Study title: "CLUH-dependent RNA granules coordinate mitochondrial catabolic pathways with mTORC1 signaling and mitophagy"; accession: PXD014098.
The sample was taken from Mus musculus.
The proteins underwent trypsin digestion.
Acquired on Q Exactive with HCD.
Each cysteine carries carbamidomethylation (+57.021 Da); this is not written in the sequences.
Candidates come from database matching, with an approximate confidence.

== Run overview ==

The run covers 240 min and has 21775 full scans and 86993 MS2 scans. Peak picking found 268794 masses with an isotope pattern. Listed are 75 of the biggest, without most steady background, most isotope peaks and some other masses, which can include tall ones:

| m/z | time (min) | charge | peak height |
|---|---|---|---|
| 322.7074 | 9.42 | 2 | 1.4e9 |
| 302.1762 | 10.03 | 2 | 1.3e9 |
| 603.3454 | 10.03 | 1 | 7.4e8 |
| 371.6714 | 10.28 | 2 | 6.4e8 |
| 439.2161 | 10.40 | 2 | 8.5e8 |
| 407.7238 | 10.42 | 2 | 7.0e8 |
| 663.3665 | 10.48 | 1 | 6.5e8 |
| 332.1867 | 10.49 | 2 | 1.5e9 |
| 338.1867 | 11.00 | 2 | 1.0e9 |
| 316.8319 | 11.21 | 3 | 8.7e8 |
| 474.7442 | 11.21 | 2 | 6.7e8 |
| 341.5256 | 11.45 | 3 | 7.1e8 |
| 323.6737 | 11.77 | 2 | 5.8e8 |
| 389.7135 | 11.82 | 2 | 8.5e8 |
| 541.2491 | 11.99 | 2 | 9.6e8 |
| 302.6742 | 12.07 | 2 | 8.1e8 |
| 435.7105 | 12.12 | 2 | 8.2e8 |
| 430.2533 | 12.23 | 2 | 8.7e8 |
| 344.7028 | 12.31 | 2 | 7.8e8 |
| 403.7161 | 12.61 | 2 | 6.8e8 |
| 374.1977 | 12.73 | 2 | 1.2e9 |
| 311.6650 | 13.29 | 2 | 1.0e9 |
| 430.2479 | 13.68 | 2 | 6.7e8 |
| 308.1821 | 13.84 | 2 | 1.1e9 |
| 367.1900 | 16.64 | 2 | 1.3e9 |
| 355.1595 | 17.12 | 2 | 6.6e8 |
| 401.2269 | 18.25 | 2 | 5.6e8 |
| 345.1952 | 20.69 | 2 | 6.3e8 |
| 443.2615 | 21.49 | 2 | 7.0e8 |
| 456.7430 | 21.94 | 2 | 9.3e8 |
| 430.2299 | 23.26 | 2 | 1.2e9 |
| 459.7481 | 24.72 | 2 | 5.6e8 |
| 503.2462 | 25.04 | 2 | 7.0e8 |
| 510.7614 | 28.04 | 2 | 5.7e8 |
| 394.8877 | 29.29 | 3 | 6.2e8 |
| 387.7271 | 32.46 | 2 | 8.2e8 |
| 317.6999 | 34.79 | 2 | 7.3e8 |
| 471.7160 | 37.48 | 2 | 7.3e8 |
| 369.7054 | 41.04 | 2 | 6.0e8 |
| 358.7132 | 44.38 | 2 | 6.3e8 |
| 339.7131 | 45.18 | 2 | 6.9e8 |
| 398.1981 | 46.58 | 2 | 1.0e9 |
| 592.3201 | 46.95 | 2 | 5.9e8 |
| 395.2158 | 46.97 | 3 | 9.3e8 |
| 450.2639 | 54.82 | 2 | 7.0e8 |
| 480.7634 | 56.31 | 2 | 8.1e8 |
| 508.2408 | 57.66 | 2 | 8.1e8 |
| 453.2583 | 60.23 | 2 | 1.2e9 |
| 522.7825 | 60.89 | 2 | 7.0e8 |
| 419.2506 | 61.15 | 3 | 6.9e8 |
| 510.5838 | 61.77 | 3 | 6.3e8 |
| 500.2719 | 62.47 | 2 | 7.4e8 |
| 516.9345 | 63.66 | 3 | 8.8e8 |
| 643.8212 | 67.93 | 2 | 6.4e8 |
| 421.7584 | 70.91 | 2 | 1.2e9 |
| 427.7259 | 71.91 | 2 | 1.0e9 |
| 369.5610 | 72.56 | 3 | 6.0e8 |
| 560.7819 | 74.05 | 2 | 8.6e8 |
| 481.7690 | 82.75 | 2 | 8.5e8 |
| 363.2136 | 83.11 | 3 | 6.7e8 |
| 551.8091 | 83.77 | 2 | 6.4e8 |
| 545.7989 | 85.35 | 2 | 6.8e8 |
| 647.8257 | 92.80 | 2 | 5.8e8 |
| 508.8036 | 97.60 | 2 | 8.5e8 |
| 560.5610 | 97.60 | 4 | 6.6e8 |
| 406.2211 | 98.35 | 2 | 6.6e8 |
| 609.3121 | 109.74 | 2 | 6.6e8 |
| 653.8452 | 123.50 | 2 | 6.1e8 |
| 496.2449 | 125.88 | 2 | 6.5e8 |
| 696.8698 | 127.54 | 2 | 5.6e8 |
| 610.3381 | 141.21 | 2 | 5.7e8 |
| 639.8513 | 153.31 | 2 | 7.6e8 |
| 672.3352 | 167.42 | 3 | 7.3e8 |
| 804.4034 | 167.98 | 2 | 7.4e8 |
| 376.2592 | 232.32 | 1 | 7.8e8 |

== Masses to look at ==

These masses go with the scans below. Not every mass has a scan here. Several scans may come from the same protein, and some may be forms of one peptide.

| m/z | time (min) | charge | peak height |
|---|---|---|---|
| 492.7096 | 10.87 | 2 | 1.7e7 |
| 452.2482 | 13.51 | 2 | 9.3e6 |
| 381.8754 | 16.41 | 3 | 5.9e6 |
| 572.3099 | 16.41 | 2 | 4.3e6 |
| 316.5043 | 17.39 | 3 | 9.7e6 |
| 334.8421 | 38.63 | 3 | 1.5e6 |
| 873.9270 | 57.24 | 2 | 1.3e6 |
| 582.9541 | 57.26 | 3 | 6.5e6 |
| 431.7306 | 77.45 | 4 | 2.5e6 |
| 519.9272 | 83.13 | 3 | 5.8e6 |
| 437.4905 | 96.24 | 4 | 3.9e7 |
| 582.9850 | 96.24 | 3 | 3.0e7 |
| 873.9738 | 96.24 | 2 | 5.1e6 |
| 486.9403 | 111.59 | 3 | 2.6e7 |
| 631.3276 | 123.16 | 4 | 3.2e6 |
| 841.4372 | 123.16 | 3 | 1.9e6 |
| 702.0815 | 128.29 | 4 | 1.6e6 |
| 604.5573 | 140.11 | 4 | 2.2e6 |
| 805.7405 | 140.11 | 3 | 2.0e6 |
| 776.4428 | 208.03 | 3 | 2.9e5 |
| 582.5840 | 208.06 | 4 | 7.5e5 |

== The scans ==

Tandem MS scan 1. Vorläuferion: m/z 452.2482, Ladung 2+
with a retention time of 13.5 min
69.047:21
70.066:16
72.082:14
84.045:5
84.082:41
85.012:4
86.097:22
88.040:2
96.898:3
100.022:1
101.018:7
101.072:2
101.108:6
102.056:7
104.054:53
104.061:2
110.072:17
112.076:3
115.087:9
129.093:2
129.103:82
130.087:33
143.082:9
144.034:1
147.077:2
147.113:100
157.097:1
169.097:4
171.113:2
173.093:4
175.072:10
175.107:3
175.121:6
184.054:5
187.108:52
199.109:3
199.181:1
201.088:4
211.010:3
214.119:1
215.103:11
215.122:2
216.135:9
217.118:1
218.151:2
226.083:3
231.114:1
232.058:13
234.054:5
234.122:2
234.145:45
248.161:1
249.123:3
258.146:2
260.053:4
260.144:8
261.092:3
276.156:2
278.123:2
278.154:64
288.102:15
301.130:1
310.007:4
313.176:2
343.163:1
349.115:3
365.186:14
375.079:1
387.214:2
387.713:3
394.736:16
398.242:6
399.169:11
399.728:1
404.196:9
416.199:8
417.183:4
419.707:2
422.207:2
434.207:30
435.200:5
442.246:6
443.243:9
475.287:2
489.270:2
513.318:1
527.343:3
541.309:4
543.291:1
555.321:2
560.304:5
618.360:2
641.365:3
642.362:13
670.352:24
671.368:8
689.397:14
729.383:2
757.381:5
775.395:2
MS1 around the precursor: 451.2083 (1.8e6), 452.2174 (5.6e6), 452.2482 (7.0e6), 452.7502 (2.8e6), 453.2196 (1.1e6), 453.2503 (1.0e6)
Candidates, best first:
#1 DVARVESK, probability 0.99
Source protein: Phosphoenolpyruvate carboxykinase [GTP], mitochondrial (Pck2, Q8BH04)
Peaks accounted for: {"y1": 147.113, "y2": 234.145, "y5": 618.360, "y6": 689.397, "y7 2+": 394.736, "b2": 215.103, "b4": 442.246, "b5": 541.309, "b6": 670.352, "b7": 757.381, "y1-H2O": 129.103, "y1-NH3": 130.087, "y2-H2O": 216.135, "y2-NH3": 217.118, "a1": 88.040, "a2": 187.108, "a3": 258.146, "a5": 513.318, "a6": 642.362, "parent-H2O 2+": 443.243, "imm. V": 72.082, "imm. E-H2O": 84.045, "imm. K-NH3": 84.082, "imm. K": 101.108, "imm. E": 102.056}

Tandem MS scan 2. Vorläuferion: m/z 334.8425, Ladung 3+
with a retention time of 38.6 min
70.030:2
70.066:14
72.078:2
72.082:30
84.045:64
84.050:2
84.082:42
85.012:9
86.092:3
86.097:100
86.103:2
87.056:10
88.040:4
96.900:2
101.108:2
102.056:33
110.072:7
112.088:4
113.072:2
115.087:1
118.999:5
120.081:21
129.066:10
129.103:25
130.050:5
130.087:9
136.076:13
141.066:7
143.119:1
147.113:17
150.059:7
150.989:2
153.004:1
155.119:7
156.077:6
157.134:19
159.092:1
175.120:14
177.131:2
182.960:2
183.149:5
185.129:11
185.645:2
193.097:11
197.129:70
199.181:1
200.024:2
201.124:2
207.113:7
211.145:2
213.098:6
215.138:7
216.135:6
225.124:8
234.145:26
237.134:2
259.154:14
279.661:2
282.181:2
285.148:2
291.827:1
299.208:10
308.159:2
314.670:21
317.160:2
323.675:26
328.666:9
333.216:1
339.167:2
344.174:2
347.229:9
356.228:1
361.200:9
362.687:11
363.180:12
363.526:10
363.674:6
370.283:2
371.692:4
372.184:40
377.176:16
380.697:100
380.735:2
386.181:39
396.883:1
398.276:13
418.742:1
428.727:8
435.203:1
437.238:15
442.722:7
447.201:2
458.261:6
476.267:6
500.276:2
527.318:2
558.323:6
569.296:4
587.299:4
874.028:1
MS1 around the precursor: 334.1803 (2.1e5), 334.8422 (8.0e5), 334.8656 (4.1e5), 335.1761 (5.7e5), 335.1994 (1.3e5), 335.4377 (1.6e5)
Candidates, best first:
#1 ELNERWR, probability 0.99
Source protein: Spectrin alpha chain, non-erythrocytic 1 (Sptan1, P16546)
Peaks accounted for: {"y1": 175.120, "y2": 361.200, "y3 2+": 259.154, "y4 2+": 323.675, "y5 2+": 380.697, "y6 2+": 437.238, "y6 3+": 291.827, "y2-NH3": 344.174, "y3-NH3": 500.276, "y4-H2O 2+": 314.670, "y5-H2O 2+": 371.692, "y5-NH3 2+": 372.184, "y6-NH3 2+": 428.727, "b2-H2O": 225.124, "b3-H2O": 339.167, "a1": 102.056, "a2": 215.138, "imm. E-H2O": 84.045, "imm. L/I": 86.097, "imm. N": 87.056, "imm. R-NH3": 112.088, "imm. W": 159.092}
Another precursor seems to contribute: KVAVEELSK (3+), giving y1 147.113, y2 234.145, b3 299.208, y3 347.229, b4 398.276, b5 527.318

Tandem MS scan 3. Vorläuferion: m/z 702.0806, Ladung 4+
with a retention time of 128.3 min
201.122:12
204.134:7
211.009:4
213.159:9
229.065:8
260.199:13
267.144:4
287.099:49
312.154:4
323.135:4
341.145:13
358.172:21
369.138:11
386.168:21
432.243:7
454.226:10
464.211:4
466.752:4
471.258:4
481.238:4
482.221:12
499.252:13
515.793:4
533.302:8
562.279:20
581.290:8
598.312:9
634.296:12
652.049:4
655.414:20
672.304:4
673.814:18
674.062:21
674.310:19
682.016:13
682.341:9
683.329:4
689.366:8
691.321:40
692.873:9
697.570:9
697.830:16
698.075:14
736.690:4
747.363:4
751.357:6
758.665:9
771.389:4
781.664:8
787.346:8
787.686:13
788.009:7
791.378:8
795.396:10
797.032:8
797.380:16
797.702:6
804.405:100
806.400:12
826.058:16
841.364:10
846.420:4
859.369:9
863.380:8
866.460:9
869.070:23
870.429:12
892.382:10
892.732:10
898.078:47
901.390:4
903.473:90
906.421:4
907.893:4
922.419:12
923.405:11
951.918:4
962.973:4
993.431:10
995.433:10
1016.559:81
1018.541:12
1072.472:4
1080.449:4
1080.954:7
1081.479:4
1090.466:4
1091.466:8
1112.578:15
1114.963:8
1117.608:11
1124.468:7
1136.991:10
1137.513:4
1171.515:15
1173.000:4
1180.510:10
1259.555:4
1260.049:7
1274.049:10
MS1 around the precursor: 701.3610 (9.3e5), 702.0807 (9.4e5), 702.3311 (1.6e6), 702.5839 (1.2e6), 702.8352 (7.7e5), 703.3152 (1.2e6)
Candidates, best first:
#1 LSESHRLHQFFRDMDDEESWIK, probability 0.99
Source protein: Spectrin alpha chain, non-erythrocytic 1 (Sptan1, P16546)
Peaks accounted for: {"y2": 260.199, "y4": 533.302, "y6": 791.378, "y7": 906.421, "y13 2+": 859.369, "y14 2+": 923.405, "y17 3+": 751.357, "y18 3+": 797.032, "y19 3+": 826.058, "y20 3+": 869.070, "y20 4+": 652.049, "y21 3+": 898.078, "b2": 201.122, "b16 3+": 672.304, "b17 2+": 1072.472, "b18 2+": 1136.991, "b19 2+": 1180.510, "b19 3+": 787.346, "b3-H2O": 312.154, "b7-NH3": 806.400, "b11-NH3 2+": 683.329, "b19-H2O 2+": 1171.515, "parent-H2O 4+": 697.570, "parent-NH3 4+": 697.830, "parent-NH3 4+ iso1": 698.075, "b19 3+ iso1": 787.686}

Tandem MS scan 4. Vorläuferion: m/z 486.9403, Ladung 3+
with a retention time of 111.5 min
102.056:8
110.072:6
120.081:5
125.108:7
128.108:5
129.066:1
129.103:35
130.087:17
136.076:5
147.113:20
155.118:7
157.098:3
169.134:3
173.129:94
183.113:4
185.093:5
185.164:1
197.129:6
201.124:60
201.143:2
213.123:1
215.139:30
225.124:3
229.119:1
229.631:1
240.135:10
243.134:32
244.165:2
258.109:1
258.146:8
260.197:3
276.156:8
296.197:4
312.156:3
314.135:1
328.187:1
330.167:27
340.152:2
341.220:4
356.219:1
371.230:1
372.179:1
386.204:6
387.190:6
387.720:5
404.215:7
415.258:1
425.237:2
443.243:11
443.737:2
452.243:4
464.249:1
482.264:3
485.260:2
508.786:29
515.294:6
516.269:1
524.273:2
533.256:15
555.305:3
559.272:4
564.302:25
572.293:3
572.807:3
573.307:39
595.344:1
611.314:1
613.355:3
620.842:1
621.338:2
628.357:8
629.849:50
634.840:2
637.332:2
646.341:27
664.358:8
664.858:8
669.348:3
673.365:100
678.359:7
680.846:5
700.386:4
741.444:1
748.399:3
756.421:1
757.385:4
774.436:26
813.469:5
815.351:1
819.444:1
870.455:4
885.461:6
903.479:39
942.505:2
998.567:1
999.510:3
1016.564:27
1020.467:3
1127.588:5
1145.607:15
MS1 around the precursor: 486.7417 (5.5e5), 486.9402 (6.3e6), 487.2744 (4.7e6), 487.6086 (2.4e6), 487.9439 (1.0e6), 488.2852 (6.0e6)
Candidates, best first:
#1 LSELNQKWEALK, probability 0.70
#2 another sequence or form, probability 0.30
Source protein: Spectrin alpha chain, non-erythrocytic 1 (Sptan1, P16546), if the peptide is right
Peaks accounted for: {"y1": 147.113, "y2": 260.197, "y6": 774.436, "y8": 1016.564, "y8 2+": 508.786, "y10 2+": 629.849, "y11 2+": 673.365, "b2": 201.124, "b3": 330.167, "b4": 443.243, "b8": 999.510, "y1-H2O": 129.103, "y1-NH3": 130.087, "y5-H2O": 628.357, "y10-H2O 2+": 620.842, "y10-NH3 2+": 621.338, "y11-H2O 2+": 664.358, "y11-NH3 2+": 664.858, "b2-H2O": 183.113, "b3-H2O": 312.156, "b4-H2O": 425.237, "a2": 173.129, "a4": 415.258, "internal EL-CO": 215.139, "internal EL-H2O": 225.124, "internal EL": 243.134, "imm. E": 102.056}

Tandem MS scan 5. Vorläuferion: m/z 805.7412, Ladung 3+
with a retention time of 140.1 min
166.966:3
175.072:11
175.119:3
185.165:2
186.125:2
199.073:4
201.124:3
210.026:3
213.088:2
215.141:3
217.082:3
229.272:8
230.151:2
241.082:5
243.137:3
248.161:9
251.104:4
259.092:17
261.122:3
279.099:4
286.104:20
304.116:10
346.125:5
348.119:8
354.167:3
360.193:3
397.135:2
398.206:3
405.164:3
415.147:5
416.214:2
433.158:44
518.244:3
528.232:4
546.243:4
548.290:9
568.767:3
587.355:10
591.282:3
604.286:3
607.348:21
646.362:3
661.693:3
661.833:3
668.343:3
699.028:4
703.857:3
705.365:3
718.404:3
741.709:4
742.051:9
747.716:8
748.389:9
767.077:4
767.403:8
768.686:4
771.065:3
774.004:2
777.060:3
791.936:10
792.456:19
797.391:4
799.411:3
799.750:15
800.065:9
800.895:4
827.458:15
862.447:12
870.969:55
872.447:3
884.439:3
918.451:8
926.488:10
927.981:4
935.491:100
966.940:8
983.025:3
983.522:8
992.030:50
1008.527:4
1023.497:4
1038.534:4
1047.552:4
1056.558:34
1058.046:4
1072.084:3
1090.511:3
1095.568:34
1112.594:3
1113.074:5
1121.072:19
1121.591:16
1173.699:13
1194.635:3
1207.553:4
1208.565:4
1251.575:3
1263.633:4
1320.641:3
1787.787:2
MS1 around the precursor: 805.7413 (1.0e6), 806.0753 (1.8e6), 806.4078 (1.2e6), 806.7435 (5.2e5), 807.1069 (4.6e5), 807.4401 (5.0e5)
Candidates, best first:
#1 SSEEIESAFRALSSEGKPYVTK, probability 0.99
Source protein: Spectrin alpha chain, non-erythrocytic 1 (Sptan1, P16546)
Peaks accounted for: {"y2": 248.161, "y5": 607.348, "y7": 792.456, "y9": 1008.527, "y10": 1095.568, "y10 2+": 548.290, "y13 2+": 718.404, "y14 2+": 791.936, "y15 2+": 827.458, "y16 2+": 870.969, "y17 2+": 935.491, "y18 2+": 992.030, "y19 2+": 1056.558, "y20 2+": 1121.072, "y20 3+": 747.716, "b2": 175.072, "b3": 304.116, "b4": 433.158, "b5": 546.243, "b10 2+": 568.767, "b11": 1207.553, "b11 2+": 604.286, "b12": 1320.641, "y2-H2O": 230.151, "y16-NH3 2+": 862.447, "y17-H2O 2+": 926.488, "y18-H2O 2+": 983.025, "y18-NH3 2+": 983.522, "y19-H2O 2+": 1047.552, "b3-H2O": 286.104, "b4-H2O": 415.147, "b5-H2O": 528.232, "a4": 405.164, "a5": 518.244, "parent-NH3 3+": 800.065, "internal GK": 186.125, "internal SE-H2O": 199.073, "internal LS": 201.124, "internal EI-CO": 215.141, "internal SE": 217.082, "internal EE-H2O": 241.082, "internal EI": 243.137, "internal EE": 259.092, "internal PY": 261.122, "internal SEE": 346.125, "internal PYV": 360.193, "b11 iso1": 1208.565}

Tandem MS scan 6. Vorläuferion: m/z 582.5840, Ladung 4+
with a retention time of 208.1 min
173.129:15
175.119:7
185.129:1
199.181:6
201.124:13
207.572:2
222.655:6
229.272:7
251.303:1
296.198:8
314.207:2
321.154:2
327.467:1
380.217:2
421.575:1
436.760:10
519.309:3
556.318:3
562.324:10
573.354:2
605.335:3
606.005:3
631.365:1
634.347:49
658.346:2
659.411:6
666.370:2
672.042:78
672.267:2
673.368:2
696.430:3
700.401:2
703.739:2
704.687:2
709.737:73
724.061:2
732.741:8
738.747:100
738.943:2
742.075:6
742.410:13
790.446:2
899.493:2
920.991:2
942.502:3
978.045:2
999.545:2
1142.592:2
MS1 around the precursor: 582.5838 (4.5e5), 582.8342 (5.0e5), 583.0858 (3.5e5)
Candidates, best first:
#1 LSILSEERTALLELWELRR, probability 0.99
Source protein: Spectrin alpha chain, non-erythrocytic 1 (Sptan1, P16546)
Peaks accounted for: {"y1": 175.119, "y3 2+": 222.655, "y4": 573.354, "y5 2+": 380.217, "y6 2+": 436.760, "y11 2+": 700.401, "y12 3+": 519.309, "y13 3+": 562.324, "y14 3+": 605.335, "y15 3+": 634.347, "y16 3+": 672.042, "y17 3+": 709.737, "y18 3+": 738.747, "b2": 201.124, "b3": 314.207, "b16 2+": 942.502, "y4-NH3": 556.318, "y5-NH3": 742.410, "b3-H2O": 296.198, "a2": 173.129, "internal AL": 185.129}

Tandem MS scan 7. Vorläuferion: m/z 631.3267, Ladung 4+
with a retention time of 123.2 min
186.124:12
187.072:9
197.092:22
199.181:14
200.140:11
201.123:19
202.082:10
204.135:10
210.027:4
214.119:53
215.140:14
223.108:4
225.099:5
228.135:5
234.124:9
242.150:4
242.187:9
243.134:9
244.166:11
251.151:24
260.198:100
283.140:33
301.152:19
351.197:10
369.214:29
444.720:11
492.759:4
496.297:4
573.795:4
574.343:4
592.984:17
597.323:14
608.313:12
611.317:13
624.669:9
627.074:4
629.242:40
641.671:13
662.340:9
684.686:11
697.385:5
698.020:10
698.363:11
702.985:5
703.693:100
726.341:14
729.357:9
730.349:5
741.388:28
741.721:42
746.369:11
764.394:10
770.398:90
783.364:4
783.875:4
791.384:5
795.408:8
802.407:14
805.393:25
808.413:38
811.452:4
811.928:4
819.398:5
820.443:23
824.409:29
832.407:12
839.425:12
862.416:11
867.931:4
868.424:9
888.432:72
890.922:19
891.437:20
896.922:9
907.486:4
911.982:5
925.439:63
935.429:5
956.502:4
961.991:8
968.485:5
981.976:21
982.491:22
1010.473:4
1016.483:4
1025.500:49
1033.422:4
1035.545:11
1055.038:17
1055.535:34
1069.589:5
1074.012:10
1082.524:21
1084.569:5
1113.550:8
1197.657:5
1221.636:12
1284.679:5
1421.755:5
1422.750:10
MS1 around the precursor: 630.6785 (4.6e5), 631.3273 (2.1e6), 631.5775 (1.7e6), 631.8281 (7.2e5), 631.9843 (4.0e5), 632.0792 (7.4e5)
Candidates, best first:
#1 VNSLGETAQRLIQSHPESAEDLK, probability 0.99
Source protein: Spectrin alpha chain, non-erythrocytic 1 (Sptan1, P16546)
Peaks accounted for: {"y2": 260.198, "y6": 662.340, "y7": 791.384, "y8": 888.432, "y8 2+": 444.720, "y9": 1025.500, "y14 2+": 811.928, "y17 3+": 641.671, "y18 3+": 684.686, "y19 2+": 1055.038, "y19 3+": 703.693, "y20 3+": 741.388, "y21 3+": 770.398, "y22 3+": 808.413, "b2": 214.119, "b3": 301.152, "y2-H2O": 242.187, "b2-NH3": 197.092, "b3-H2O": 283.140, "b13-NH3 2+": 697.385, "a2": 186.124, "parent-NH3 4+": 627.074, "internal GE": 187.072, "internal SL": 201.123, "internal NS": 202.082, "internal SH": 225.099, "internal IQ": 242.150, "internal PESAED": 629.242, "y20 3+ iso1": 741.721, "y19 2+ iso1": 1055.535}

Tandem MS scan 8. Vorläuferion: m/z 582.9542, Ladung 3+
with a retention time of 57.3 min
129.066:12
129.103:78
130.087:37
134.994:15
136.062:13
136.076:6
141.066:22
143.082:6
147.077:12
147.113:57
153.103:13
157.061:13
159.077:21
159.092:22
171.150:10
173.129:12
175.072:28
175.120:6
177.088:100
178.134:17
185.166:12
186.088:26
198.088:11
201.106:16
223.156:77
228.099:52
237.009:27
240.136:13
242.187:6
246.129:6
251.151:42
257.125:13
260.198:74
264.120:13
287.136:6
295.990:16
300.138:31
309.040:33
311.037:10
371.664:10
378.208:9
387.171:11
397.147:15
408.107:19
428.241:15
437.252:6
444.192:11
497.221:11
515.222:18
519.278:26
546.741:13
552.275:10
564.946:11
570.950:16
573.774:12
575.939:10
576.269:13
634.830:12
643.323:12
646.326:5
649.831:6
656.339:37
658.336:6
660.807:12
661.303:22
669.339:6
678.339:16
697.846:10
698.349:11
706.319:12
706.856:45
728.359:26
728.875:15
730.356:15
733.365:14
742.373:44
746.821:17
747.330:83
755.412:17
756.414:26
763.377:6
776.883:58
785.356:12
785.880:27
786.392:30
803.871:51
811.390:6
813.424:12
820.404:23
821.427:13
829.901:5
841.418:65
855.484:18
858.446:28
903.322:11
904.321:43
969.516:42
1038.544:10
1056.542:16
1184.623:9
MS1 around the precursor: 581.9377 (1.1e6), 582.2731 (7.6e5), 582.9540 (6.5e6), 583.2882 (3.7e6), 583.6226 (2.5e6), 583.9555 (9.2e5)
Candidates, best first:
#1 GGAADARELKPMASGASSA, probability 0.99
Source protein: Choline transporter-like protein (Slc44a1, A2AMH5)
Peaks accounted for: {"y2": 177.088, "y3": 264.120, "b3": 186.088, "b4": 257.125, "b9": 841.418, "b10": 969.516, "b13 2+": 634.830, "b14 2+": 678.339, "b15 2+": 706.856, "b16 2+": 742.373, "y2-H2O": 159.077, "b14-H2O 2+": 669.339, "b15-H2O 2+": 697.846, "b16-H2O 2+": 733.365, "b17-H2O 2+": 776.883, "b18-H2O 2+": 820.404, "a9": 813.424, "internal ASGA": 287.136, "internal PMA": 300.138, "internal PMAS": 387.171, "internal PMASG": 444.192, "b15-H2O 2+ iso1": 698.349}

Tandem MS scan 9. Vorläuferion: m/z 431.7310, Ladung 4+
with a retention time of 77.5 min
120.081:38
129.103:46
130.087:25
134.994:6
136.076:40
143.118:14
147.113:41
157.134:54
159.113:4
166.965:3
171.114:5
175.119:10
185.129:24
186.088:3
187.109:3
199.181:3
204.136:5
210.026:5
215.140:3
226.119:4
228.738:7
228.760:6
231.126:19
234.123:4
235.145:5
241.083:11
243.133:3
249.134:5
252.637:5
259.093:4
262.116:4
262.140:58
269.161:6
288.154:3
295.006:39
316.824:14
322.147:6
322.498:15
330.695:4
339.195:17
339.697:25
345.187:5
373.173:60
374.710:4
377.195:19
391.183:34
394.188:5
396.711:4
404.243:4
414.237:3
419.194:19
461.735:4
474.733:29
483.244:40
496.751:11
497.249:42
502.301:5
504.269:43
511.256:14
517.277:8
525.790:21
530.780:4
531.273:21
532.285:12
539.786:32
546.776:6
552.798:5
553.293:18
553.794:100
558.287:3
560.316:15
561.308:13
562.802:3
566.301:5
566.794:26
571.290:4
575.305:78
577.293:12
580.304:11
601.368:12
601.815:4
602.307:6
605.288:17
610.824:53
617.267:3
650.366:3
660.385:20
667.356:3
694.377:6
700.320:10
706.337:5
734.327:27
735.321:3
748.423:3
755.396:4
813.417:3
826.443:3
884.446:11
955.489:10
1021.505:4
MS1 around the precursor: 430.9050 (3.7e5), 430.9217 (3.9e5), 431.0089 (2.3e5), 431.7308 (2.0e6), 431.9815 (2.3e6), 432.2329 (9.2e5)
Candidates, best first:
#1 KHEGLERDLAALEDK, probability 0.99
Source protein: Spectrin alpha chain, non-erythrocytic 1 (Sptan1, P16546)
Peaks accounted for: {"y1": 147.113, "y2": 262.140, "y3": 391.183, "y4": 504.269, "y4 2+": 252.637, "y5": 575.305, "y5 2+": 288.154, "y10 2+": 580.304, "b8 2+": 483.244, "b8 3+": 322.498, "b9 2+": 539.786, "b11 2+": 610.824, "y1-H2O": 129.103, "y1-NH3": 130.087, "y3-H2O": 373.173, "b2-NH3": 249.134, "b3-H2O": 377.195, "b8-NH3 2+": 474.733, "b9-H2O 2+": 530.780, "b9-NH3 2+": 531.273, "b10-H2O 2+": 566.301, "b10-NH3 2+": 566.794, "b11-H2O 2+": 601.815, "b11-NH3 2+": 602.307, "internal GL-CO": 143.118, "internal LA-CO": 157.134, "internal GL": 171.114, "internal LA": 185.129, "internal LE-CO": 215.140, "internal LE": 243.133}

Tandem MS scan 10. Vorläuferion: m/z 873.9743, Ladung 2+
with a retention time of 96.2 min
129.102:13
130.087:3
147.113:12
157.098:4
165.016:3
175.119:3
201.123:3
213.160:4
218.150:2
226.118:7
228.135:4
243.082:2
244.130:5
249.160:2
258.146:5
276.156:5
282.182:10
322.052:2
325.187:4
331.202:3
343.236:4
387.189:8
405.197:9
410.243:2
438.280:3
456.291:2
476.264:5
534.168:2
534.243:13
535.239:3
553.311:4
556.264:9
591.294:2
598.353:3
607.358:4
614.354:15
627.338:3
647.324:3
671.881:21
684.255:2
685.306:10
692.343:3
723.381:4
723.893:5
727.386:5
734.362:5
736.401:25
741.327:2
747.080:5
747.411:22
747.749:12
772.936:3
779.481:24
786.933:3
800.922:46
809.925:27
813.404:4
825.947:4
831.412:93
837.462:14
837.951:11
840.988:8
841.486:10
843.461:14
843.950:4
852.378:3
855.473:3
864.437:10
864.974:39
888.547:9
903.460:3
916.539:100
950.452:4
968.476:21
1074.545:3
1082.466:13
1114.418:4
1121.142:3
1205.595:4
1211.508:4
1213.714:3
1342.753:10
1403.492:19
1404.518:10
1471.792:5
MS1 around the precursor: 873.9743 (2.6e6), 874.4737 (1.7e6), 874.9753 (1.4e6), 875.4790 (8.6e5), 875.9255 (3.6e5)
Candidates, best first:
#1 PLARDLLHPSLEEEK, probability 0.99
Source protein: Small ribosomal subunit protein eS27-like (Rps27l, Q6ZWY3)
Peaks accounted for: {"y1": 147.113, "y2": 276.156, "y3": 405.197, "y4": 534.243, "y5": 647.324, "y6": 734.362, "y7": 831.412, "y8": 968.476, "b3": 282.182, "b4": 438.280, "b5": 553.311, "b7": 779.481, "b8": 916.539, "b11": 1213.714, "b11 2+": 607.358, "b12": 1342.753, "b12 2+": 671.881, "b13": 1471.792, "b13 2+": 736.401, "b14 2+": 800.922, "y1-H2O": 129.102, "y1-NH3": 130.087, "y2-H2O": 258.146, "y3-H2O": 387.189, "y7-H2O": 813.404, "y8-H2O": 950.452, "b11-H2O 2+": 598.353, "a8": 888.547, "parent-H2O 2+": 864.974, "internal SL": 201.123, "internal PSLEE": 556.264, "internal PSLEEE": 685.306}

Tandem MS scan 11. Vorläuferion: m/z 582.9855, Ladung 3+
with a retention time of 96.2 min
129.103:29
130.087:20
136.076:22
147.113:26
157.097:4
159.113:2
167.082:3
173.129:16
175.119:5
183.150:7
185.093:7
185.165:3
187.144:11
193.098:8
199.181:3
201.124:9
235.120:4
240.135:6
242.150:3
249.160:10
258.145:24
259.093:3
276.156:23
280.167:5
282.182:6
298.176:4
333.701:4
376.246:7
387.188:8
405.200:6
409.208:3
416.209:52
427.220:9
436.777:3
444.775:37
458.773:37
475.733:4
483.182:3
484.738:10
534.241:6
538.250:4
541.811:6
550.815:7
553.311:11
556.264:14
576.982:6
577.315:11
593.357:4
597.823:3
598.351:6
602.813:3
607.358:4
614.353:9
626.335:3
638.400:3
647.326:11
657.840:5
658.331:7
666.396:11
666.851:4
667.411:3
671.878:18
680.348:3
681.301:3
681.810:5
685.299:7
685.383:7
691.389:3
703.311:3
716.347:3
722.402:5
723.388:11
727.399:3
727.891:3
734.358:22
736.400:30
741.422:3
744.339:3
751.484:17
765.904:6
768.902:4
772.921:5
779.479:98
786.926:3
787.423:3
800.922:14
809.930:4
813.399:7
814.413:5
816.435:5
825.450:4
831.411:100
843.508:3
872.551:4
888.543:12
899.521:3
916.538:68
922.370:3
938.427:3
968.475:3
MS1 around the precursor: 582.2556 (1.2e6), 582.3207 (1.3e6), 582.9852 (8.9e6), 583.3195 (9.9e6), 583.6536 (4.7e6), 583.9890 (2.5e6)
Same neutral mass as scan 10, in a different charge state and at about the same time. Recurring here: scan 10's y1, y2, y3, y4, y5, y6, y7 and y8.
Candidates, best first:
#1 PLARDLLHPSLEEEK, probability 0.99
Source protein: Small ribosomal subunit protein eS27-like (Rps27l, Q6ZWY3)
Peaks accounted for: {"y1": 147.113, "y2": 276.156, "y3": 405.200, "y4": 534.241, "y5": 647.326, "y6": 734.358, "y7": 831.411, "y7 2+": 416.209, "y8": 968.475, "y8 2+": 484.738, "y10 2+": 597.823, "y13 2+": 768.902, "y14 2+": 825.450, "b3": 282.182, "b5": 553.311, "b6": 666.396, "b6 2+": 333.701, "b7": 779.479, "b8": 916.538, "b8 2+": 458.773, "b10 2+": 550.815, "b11 2+": 607.358, "b12 2+": 671.878, "b13 2+": 736.400, "b14 2+": 800.922, "y1-H2O": 129.103, "y1-NH3": 130.087, "y2-H2O": 258.145, "y3-H2O": 387.188, "y6-H2O": 716.347, "y7-H2O": 813.399, "y8-H2O 2+": 475.733, "y14-H2O 2+": 816.435, "b10-H2O 2+": 541.811, "b11-H2O 2+": 598.351, "b13-H2O 2+": 727.399, "b13-NH3 2+": 727.891, "a2": 183.150, "a6": 638.400, "a7": 751.484, "a8": 888.543, "parent-H2O 3+": 576.982, "parent-NH3 3+": 577.315, "internal PS-CO": 157.097, "internal PS-H2O": 167.082, "internal SL-CO": 173.129, "internal PS": 185.093, "internal SL": 201.124, "internal HP": 235.120, "internal EE": 259.093, "internal PSL-H2O": 280.167, "internal PSL": 298.176, "internal PSLE": 427.220, "internal PSLEE": 556.264}

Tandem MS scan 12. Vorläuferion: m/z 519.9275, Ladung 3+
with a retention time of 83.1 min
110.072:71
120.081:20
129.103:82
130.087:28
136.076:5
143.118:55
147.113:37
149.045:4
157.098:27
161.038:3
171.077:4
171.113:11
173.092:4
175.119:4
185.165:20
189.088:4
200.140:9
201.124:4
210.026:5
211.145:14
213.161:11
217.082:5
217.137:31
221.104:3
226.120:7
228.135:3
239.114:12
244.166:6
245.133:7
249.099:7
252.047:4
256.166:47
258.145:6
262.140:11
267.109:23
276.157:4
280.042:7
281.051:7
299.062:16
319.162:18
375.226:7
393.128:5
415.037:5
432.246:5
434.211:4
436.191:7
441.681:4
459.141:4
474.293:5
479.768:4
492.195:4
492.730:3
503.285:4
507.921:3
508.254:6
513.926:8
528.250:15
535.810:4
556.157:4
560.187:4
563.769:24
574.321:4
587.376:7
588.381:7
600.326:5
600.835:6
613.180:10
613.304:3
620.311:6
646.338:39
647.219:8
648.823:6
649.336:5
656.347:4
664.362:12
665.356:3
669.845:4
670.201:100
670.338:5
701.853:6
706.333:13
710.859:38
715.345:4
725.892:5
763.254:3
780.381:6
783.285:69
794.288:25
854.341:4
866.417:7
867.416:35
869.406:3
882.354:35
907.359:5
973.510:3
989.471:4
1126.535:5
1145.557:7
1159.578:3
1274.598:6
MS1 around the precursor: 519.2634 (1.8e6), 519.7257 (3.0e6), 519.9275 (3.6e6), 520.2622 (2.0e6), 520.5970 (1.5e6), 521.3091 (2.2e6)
Candidates, best first:
#1 HEGFERDLAALGDK, probability 0.99
Source protein: Spectrin alpha chain, non-erythrocytic 1 (Sptan1, P16546)
Peaks accounted for: {"y1": 147.113, "y2": 262.140, "y3": 319.162, "y4": 432.246, "y5": 503.285, "y6": 574.321, "y9 2+": 479.768, "y12 2+": 646.338, "y13 2+": 710.859, "b2": 267.109, "b7 2+": 436.191, "b8 2+": 492.730, "b9 2+": 528.250, "b10": 1126.535, "b10 2+": 563.769, "b11 2+": 620.311, "b12 2+": 648.823, "b13 2+": 706.333, "y1-H2O": 129.103, "y1-NH3": 130.087, "y13-H2O 2+": 701.853, "b2-H2O": 249.099, "b7-NH3": 854.341, "a2": 239.114, "parent-H2O 3+": 513.926, "internal LAA": 256.166, "imm. H": 110.072, "imm. F": 120.081}

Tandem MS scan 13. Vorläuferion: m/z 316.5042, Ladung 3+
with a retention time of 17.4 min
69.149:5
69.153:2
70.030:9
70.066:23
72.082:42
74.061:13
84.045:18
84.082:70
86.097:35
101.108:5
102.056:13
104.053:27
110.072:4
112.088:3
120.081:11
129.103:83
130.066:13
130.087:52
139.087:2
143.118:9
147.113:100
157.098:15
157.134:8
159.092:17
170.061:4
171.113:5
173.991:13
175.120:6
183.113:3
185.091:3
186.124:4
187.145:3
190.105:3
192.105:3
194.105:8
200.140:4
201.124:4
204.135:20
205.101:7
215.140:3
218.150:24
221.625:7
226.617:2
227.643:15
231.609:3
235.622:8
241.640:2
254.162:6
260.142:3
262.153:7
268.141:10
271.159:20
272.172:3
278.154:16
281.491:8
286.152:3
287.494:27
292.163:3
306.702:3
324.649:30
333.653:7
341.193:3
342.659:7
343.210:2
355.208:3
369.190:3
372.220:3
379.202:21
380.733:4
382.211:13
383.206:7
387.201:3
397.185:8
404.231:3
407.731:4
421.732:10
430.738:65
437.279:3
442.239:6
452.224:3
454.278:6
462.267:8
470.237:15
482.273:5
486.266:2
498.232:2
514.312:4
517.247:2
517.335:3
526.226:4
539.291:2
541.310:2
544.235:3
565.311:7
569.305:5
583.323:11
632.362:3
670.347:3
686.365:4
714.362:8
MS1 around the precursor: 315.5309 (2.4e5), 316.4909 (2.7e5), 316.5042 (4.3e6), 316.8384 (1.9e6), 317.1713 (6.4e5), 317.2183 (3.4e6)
Candidates, best first:
#1 SPREVTMK, probability 0.99
Source protein: Spectrin alpha chain, non-erythrocytic 1 (Sptan1, P16546)
Peaks accounted for: {"y1": 147.113, "y1 2+": 74.061, "y2": 278.154, "y3": 379.202, "y3 2+": 190.105, "y6 2+": 382.211, "y7 2+": 430.738, "y7 3+": 287.494, "b2": 185.091, "b3": 341.193, "b4": 470.237, "b4 2+": 235.622, "b5": 569.305, "b6": 670.347, "y1-H2O": 129.103, "y1-NH3": 130.087, "y2-H2O": 260.142, "y7-H2O 2+": 421.732, "b4-H2O": 452.224, "b4-H2O 2+": 226.617, "a2": 157.098, "a4": 442.239, "a5": 541.310, "internal PRE": 383.206, "internal PREV": 482.273, "internal REVT": 486.266, "internal PREVT": 583.323, "internal PREVTM": 714.362, "imm. P": 70.066, "imm. V": 72.082, "imm. E-H2O": 84.045, "imm. K-NH3": 84.082, "imm. K": 101.108, "imm. E": 102.056, "imm. M": 104.053, "imm. R-NH3": 112.088}

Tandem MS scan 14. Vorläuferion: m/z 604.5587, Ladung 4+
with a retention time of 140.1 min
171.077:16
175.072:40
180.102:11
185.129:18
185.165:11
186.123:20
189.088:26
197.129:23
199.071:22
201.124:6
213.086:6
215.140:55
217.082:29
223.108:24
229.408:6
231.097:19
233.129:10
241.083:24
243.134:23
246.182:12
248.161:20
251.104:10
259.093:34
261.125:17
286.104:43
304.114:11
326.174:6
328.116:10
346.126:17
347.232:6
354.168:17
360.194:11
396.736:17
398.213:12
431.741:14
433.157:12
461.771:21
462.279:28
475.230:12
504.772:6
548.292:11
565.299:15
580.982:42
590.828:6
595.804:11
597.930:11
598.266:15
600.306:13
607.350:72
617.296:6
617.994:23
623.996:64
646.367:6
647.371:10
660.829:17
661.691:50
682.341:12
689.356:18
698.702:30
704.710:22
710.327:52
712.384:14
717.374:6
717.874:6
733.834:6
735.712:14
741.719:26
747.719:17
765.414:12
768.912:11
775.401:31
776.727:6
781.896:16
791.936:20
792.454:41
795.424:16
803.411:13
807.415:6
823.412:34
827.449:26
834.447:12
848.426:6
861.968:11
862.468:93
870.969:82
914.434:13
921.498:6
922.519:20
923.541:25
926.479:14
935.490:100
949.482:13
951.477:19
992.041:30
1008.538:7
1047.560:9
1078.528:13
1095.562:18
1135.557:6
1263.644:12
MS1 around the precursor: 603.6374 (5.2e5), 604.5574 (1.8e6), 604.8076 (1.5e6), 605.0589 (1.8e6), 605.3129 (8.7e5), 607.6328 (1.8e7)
Same neutral mass as scan 5, in a different charge state and at about the same time. Recurring here: scan 5's y10, y10 2+, y14 2+, y15 2+, y16 2+, y17 2+, y18 2+ and y20 3+.
Candidates, best first:
#1 SSEEIESAFRALSSEGKPYVTK, probability 0.99
Source protein: Spectrin alpha chain, non-erythrocytic 1 (Sptan1, P16546)
Peaks accounted for: {"y2": 248.161, "y3": 347.232, "y5": 607.350, "y7": 792.454, "y7 2+": 396.736, "y8": 921.498, "y9": 1008.538, "y9 2+": 504.772, "y10": 1095.562, "y10 2+": 548.292, "y14 2+": 791.936, "y15 2+": 827.449, "y16 2+": 870.969, "y16 3+": 580.982, "y17 2+": 935.490, "y17 3+": 623.996, "y18 2+": 992.041, "y18 3+": 661.691, "y19 3+": 704.710, "y20 3+": 747.719, "y21 3+": 776.727, "b2": 175.072, "b3": 304.114, "b4": 433.157, "b12 2+": 660.829, "y16-H2O 2+": 861.968, "y17-H2O 2+": 926.479, "y19-H2O 2+": 1047.560, "b3-H2O": 286.104, "parent-NH3 4+": 600.306, "internal AL": 185.129, "internal GK": 186.123, "internal SE-CO": 189.088, "internal SE-H2O": 199.071, "internal LS": 201.124, "internal EI-CO": 215.140, "internal SE": 217.082, "internal EE-CO": 231.097, "internal PY-CO": 233.129, "internal EE-H2O": 241.083, "internal EI": 243.134, "internal EE": 259.093, "internal PY": 261.125, "internal SEE-H2O": 328.116, "internal SEE": 346.126, "internal PYV": 360.194}

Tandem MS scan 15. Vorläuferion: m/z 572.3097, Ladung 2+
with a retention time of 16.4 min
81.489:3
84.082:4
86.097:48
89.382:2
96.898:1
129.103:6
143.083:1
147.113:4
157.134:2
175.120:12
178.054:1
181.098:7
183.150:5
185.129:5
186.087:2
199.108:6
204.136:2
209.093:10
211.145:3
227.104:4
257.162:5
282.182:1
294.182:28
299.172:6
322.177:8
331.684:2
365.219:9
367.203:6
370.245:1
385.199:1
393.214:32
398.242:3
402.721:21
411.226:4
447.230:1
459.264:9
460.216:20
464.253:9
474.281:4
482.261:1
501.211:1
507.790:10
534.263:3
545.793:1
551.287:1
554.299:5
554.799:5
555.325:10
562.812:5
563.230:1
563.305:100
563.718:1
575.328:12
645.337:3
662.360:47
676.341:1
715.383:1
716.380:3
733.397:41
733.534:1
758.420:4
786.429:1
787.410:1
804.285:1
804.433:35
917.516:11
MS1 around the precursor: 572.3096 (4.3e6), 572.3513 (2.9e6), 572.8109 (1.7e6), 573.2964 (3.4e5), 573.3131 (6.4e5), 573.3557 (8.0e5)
Candidates, best first:
#1 EPIAASTNRGK, probability 0.99
Source protein: Spectrin alpha chain, non-erythrocytic 1 (Sptan1, P16546)
Peaks accounted for: {"y1": 147.113, "y2": 204.136, "y4": 474.281, "y5": 575.328, "y6": 662.360, "y6 2+": 331.684, "y7": 733.397, "y7 2+": 367.203, "y8": 804.433, "y8 2+": 402.721, "y9": 917.516, "y9 2+": 459.264, "y10 2+": 507.790, "b2": 227.104, "b4": 411.226, "b5": 482.261, "y1-H2O": 129.103, "y6-NH3": 645.337, "y7-H2O": 715.383, "y8-H2O": 786.429, "y8-NH3": 787.410, "b2-H2O": 209.093, "b3-H2O": 322.177, "b4-H2O": 393.214, "b5-H2O": 464.253, "b6-H2O": 551.287, "a2": 199.108, "parent-H2O 2+": 563.305, "internal AA": 143.083, "internal IA-CO": 157.134, "internal PI-CO": 183.150, "internal IA": 185.129, "internal PI": 211.145, "internal PIA": 282.182, "imm. K-NH3": 84.082, "imm. L/I": 86.097}

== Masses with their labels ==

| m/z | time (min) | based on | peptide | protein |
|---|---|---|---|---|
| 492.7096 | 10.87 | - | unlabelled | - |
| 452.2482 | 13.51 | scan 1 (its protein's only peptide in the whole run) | DVARVESK | Pck2 (rests on one peptide) |
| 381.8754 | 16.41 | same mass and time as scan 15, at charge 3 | EPIAASTNRGK | Sptan1 |
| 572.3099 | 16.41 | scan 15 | EPIAASTNRGK | Sptan1 |
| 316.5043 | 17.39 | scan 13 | SPREVTMK | Sptan1 |
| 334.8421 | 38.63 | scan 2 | ELNERWR | Sptan1 |
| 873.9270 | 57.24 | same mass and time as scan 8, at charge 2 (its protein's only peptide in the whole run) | GGAADARELKPMASGASSA | Slc44a1 (rests on one peptide) |
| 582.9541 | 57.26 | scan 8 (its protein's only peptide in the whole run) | GGAADARELKPMASGASSA | Slc44a1 (rests on one peptide) |
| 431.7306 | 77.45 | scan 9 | KHEGLERDLAALEDK | Sptan1 |
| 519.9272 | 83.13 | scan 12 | HEGFERDLAALGDK | Sptan1 |
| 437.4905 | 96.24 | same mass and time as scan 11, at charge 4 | PLARDLLHPSLEEEK | Rps27l |
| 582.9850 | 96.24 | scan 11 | PLARDLLHPSLEEEK | Rps27l |
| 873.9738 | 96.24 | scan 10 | PLARDLLHPSLEEEK | Rps27l |
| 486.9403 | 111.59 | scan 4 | LSELNQKWEALK (uncertain) | Sptan1, if the peptide is right |
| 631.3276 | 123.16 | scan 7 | VNSLGETAQRLIQSHPESAEDLK | Sptan1 |
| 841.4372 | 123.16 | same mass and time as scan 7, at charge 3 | VNSLGETAQRLIQSHPESAEDLK | Sptan1 |
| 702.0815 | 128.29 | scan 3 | LSESHRLHQFFRDMDDEESWIK | Sptan1 |
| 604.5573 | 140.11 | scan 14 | SSEEIESAFRALSSEGKPYVTK | Sptan1 |
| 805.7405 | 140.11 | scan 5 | SSEEIESAFRALSSEGKPYVTK | Sptan1 |
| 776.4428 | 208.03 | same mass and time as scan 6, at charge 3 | LSILSEERTALLELWELRR | Sptan1 |
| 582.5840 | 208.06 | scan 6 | LSILSEERTALLELWELRR | Sptan1 |

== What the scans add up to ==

- Scans 2, 3, 5, 6, 7, 9, 12, 13, 14 and 15: 9 peptides of Spectrin alpha chain, non-erythrocytic 1 (Sptan1, P16546). These scans cover residues 296-310, 442-460, 804-814, 982-989, 1210-1216, 1275-1311, 1760-1781 and 2405-2426 of its 2472 residues. Scan 4 may belong here too.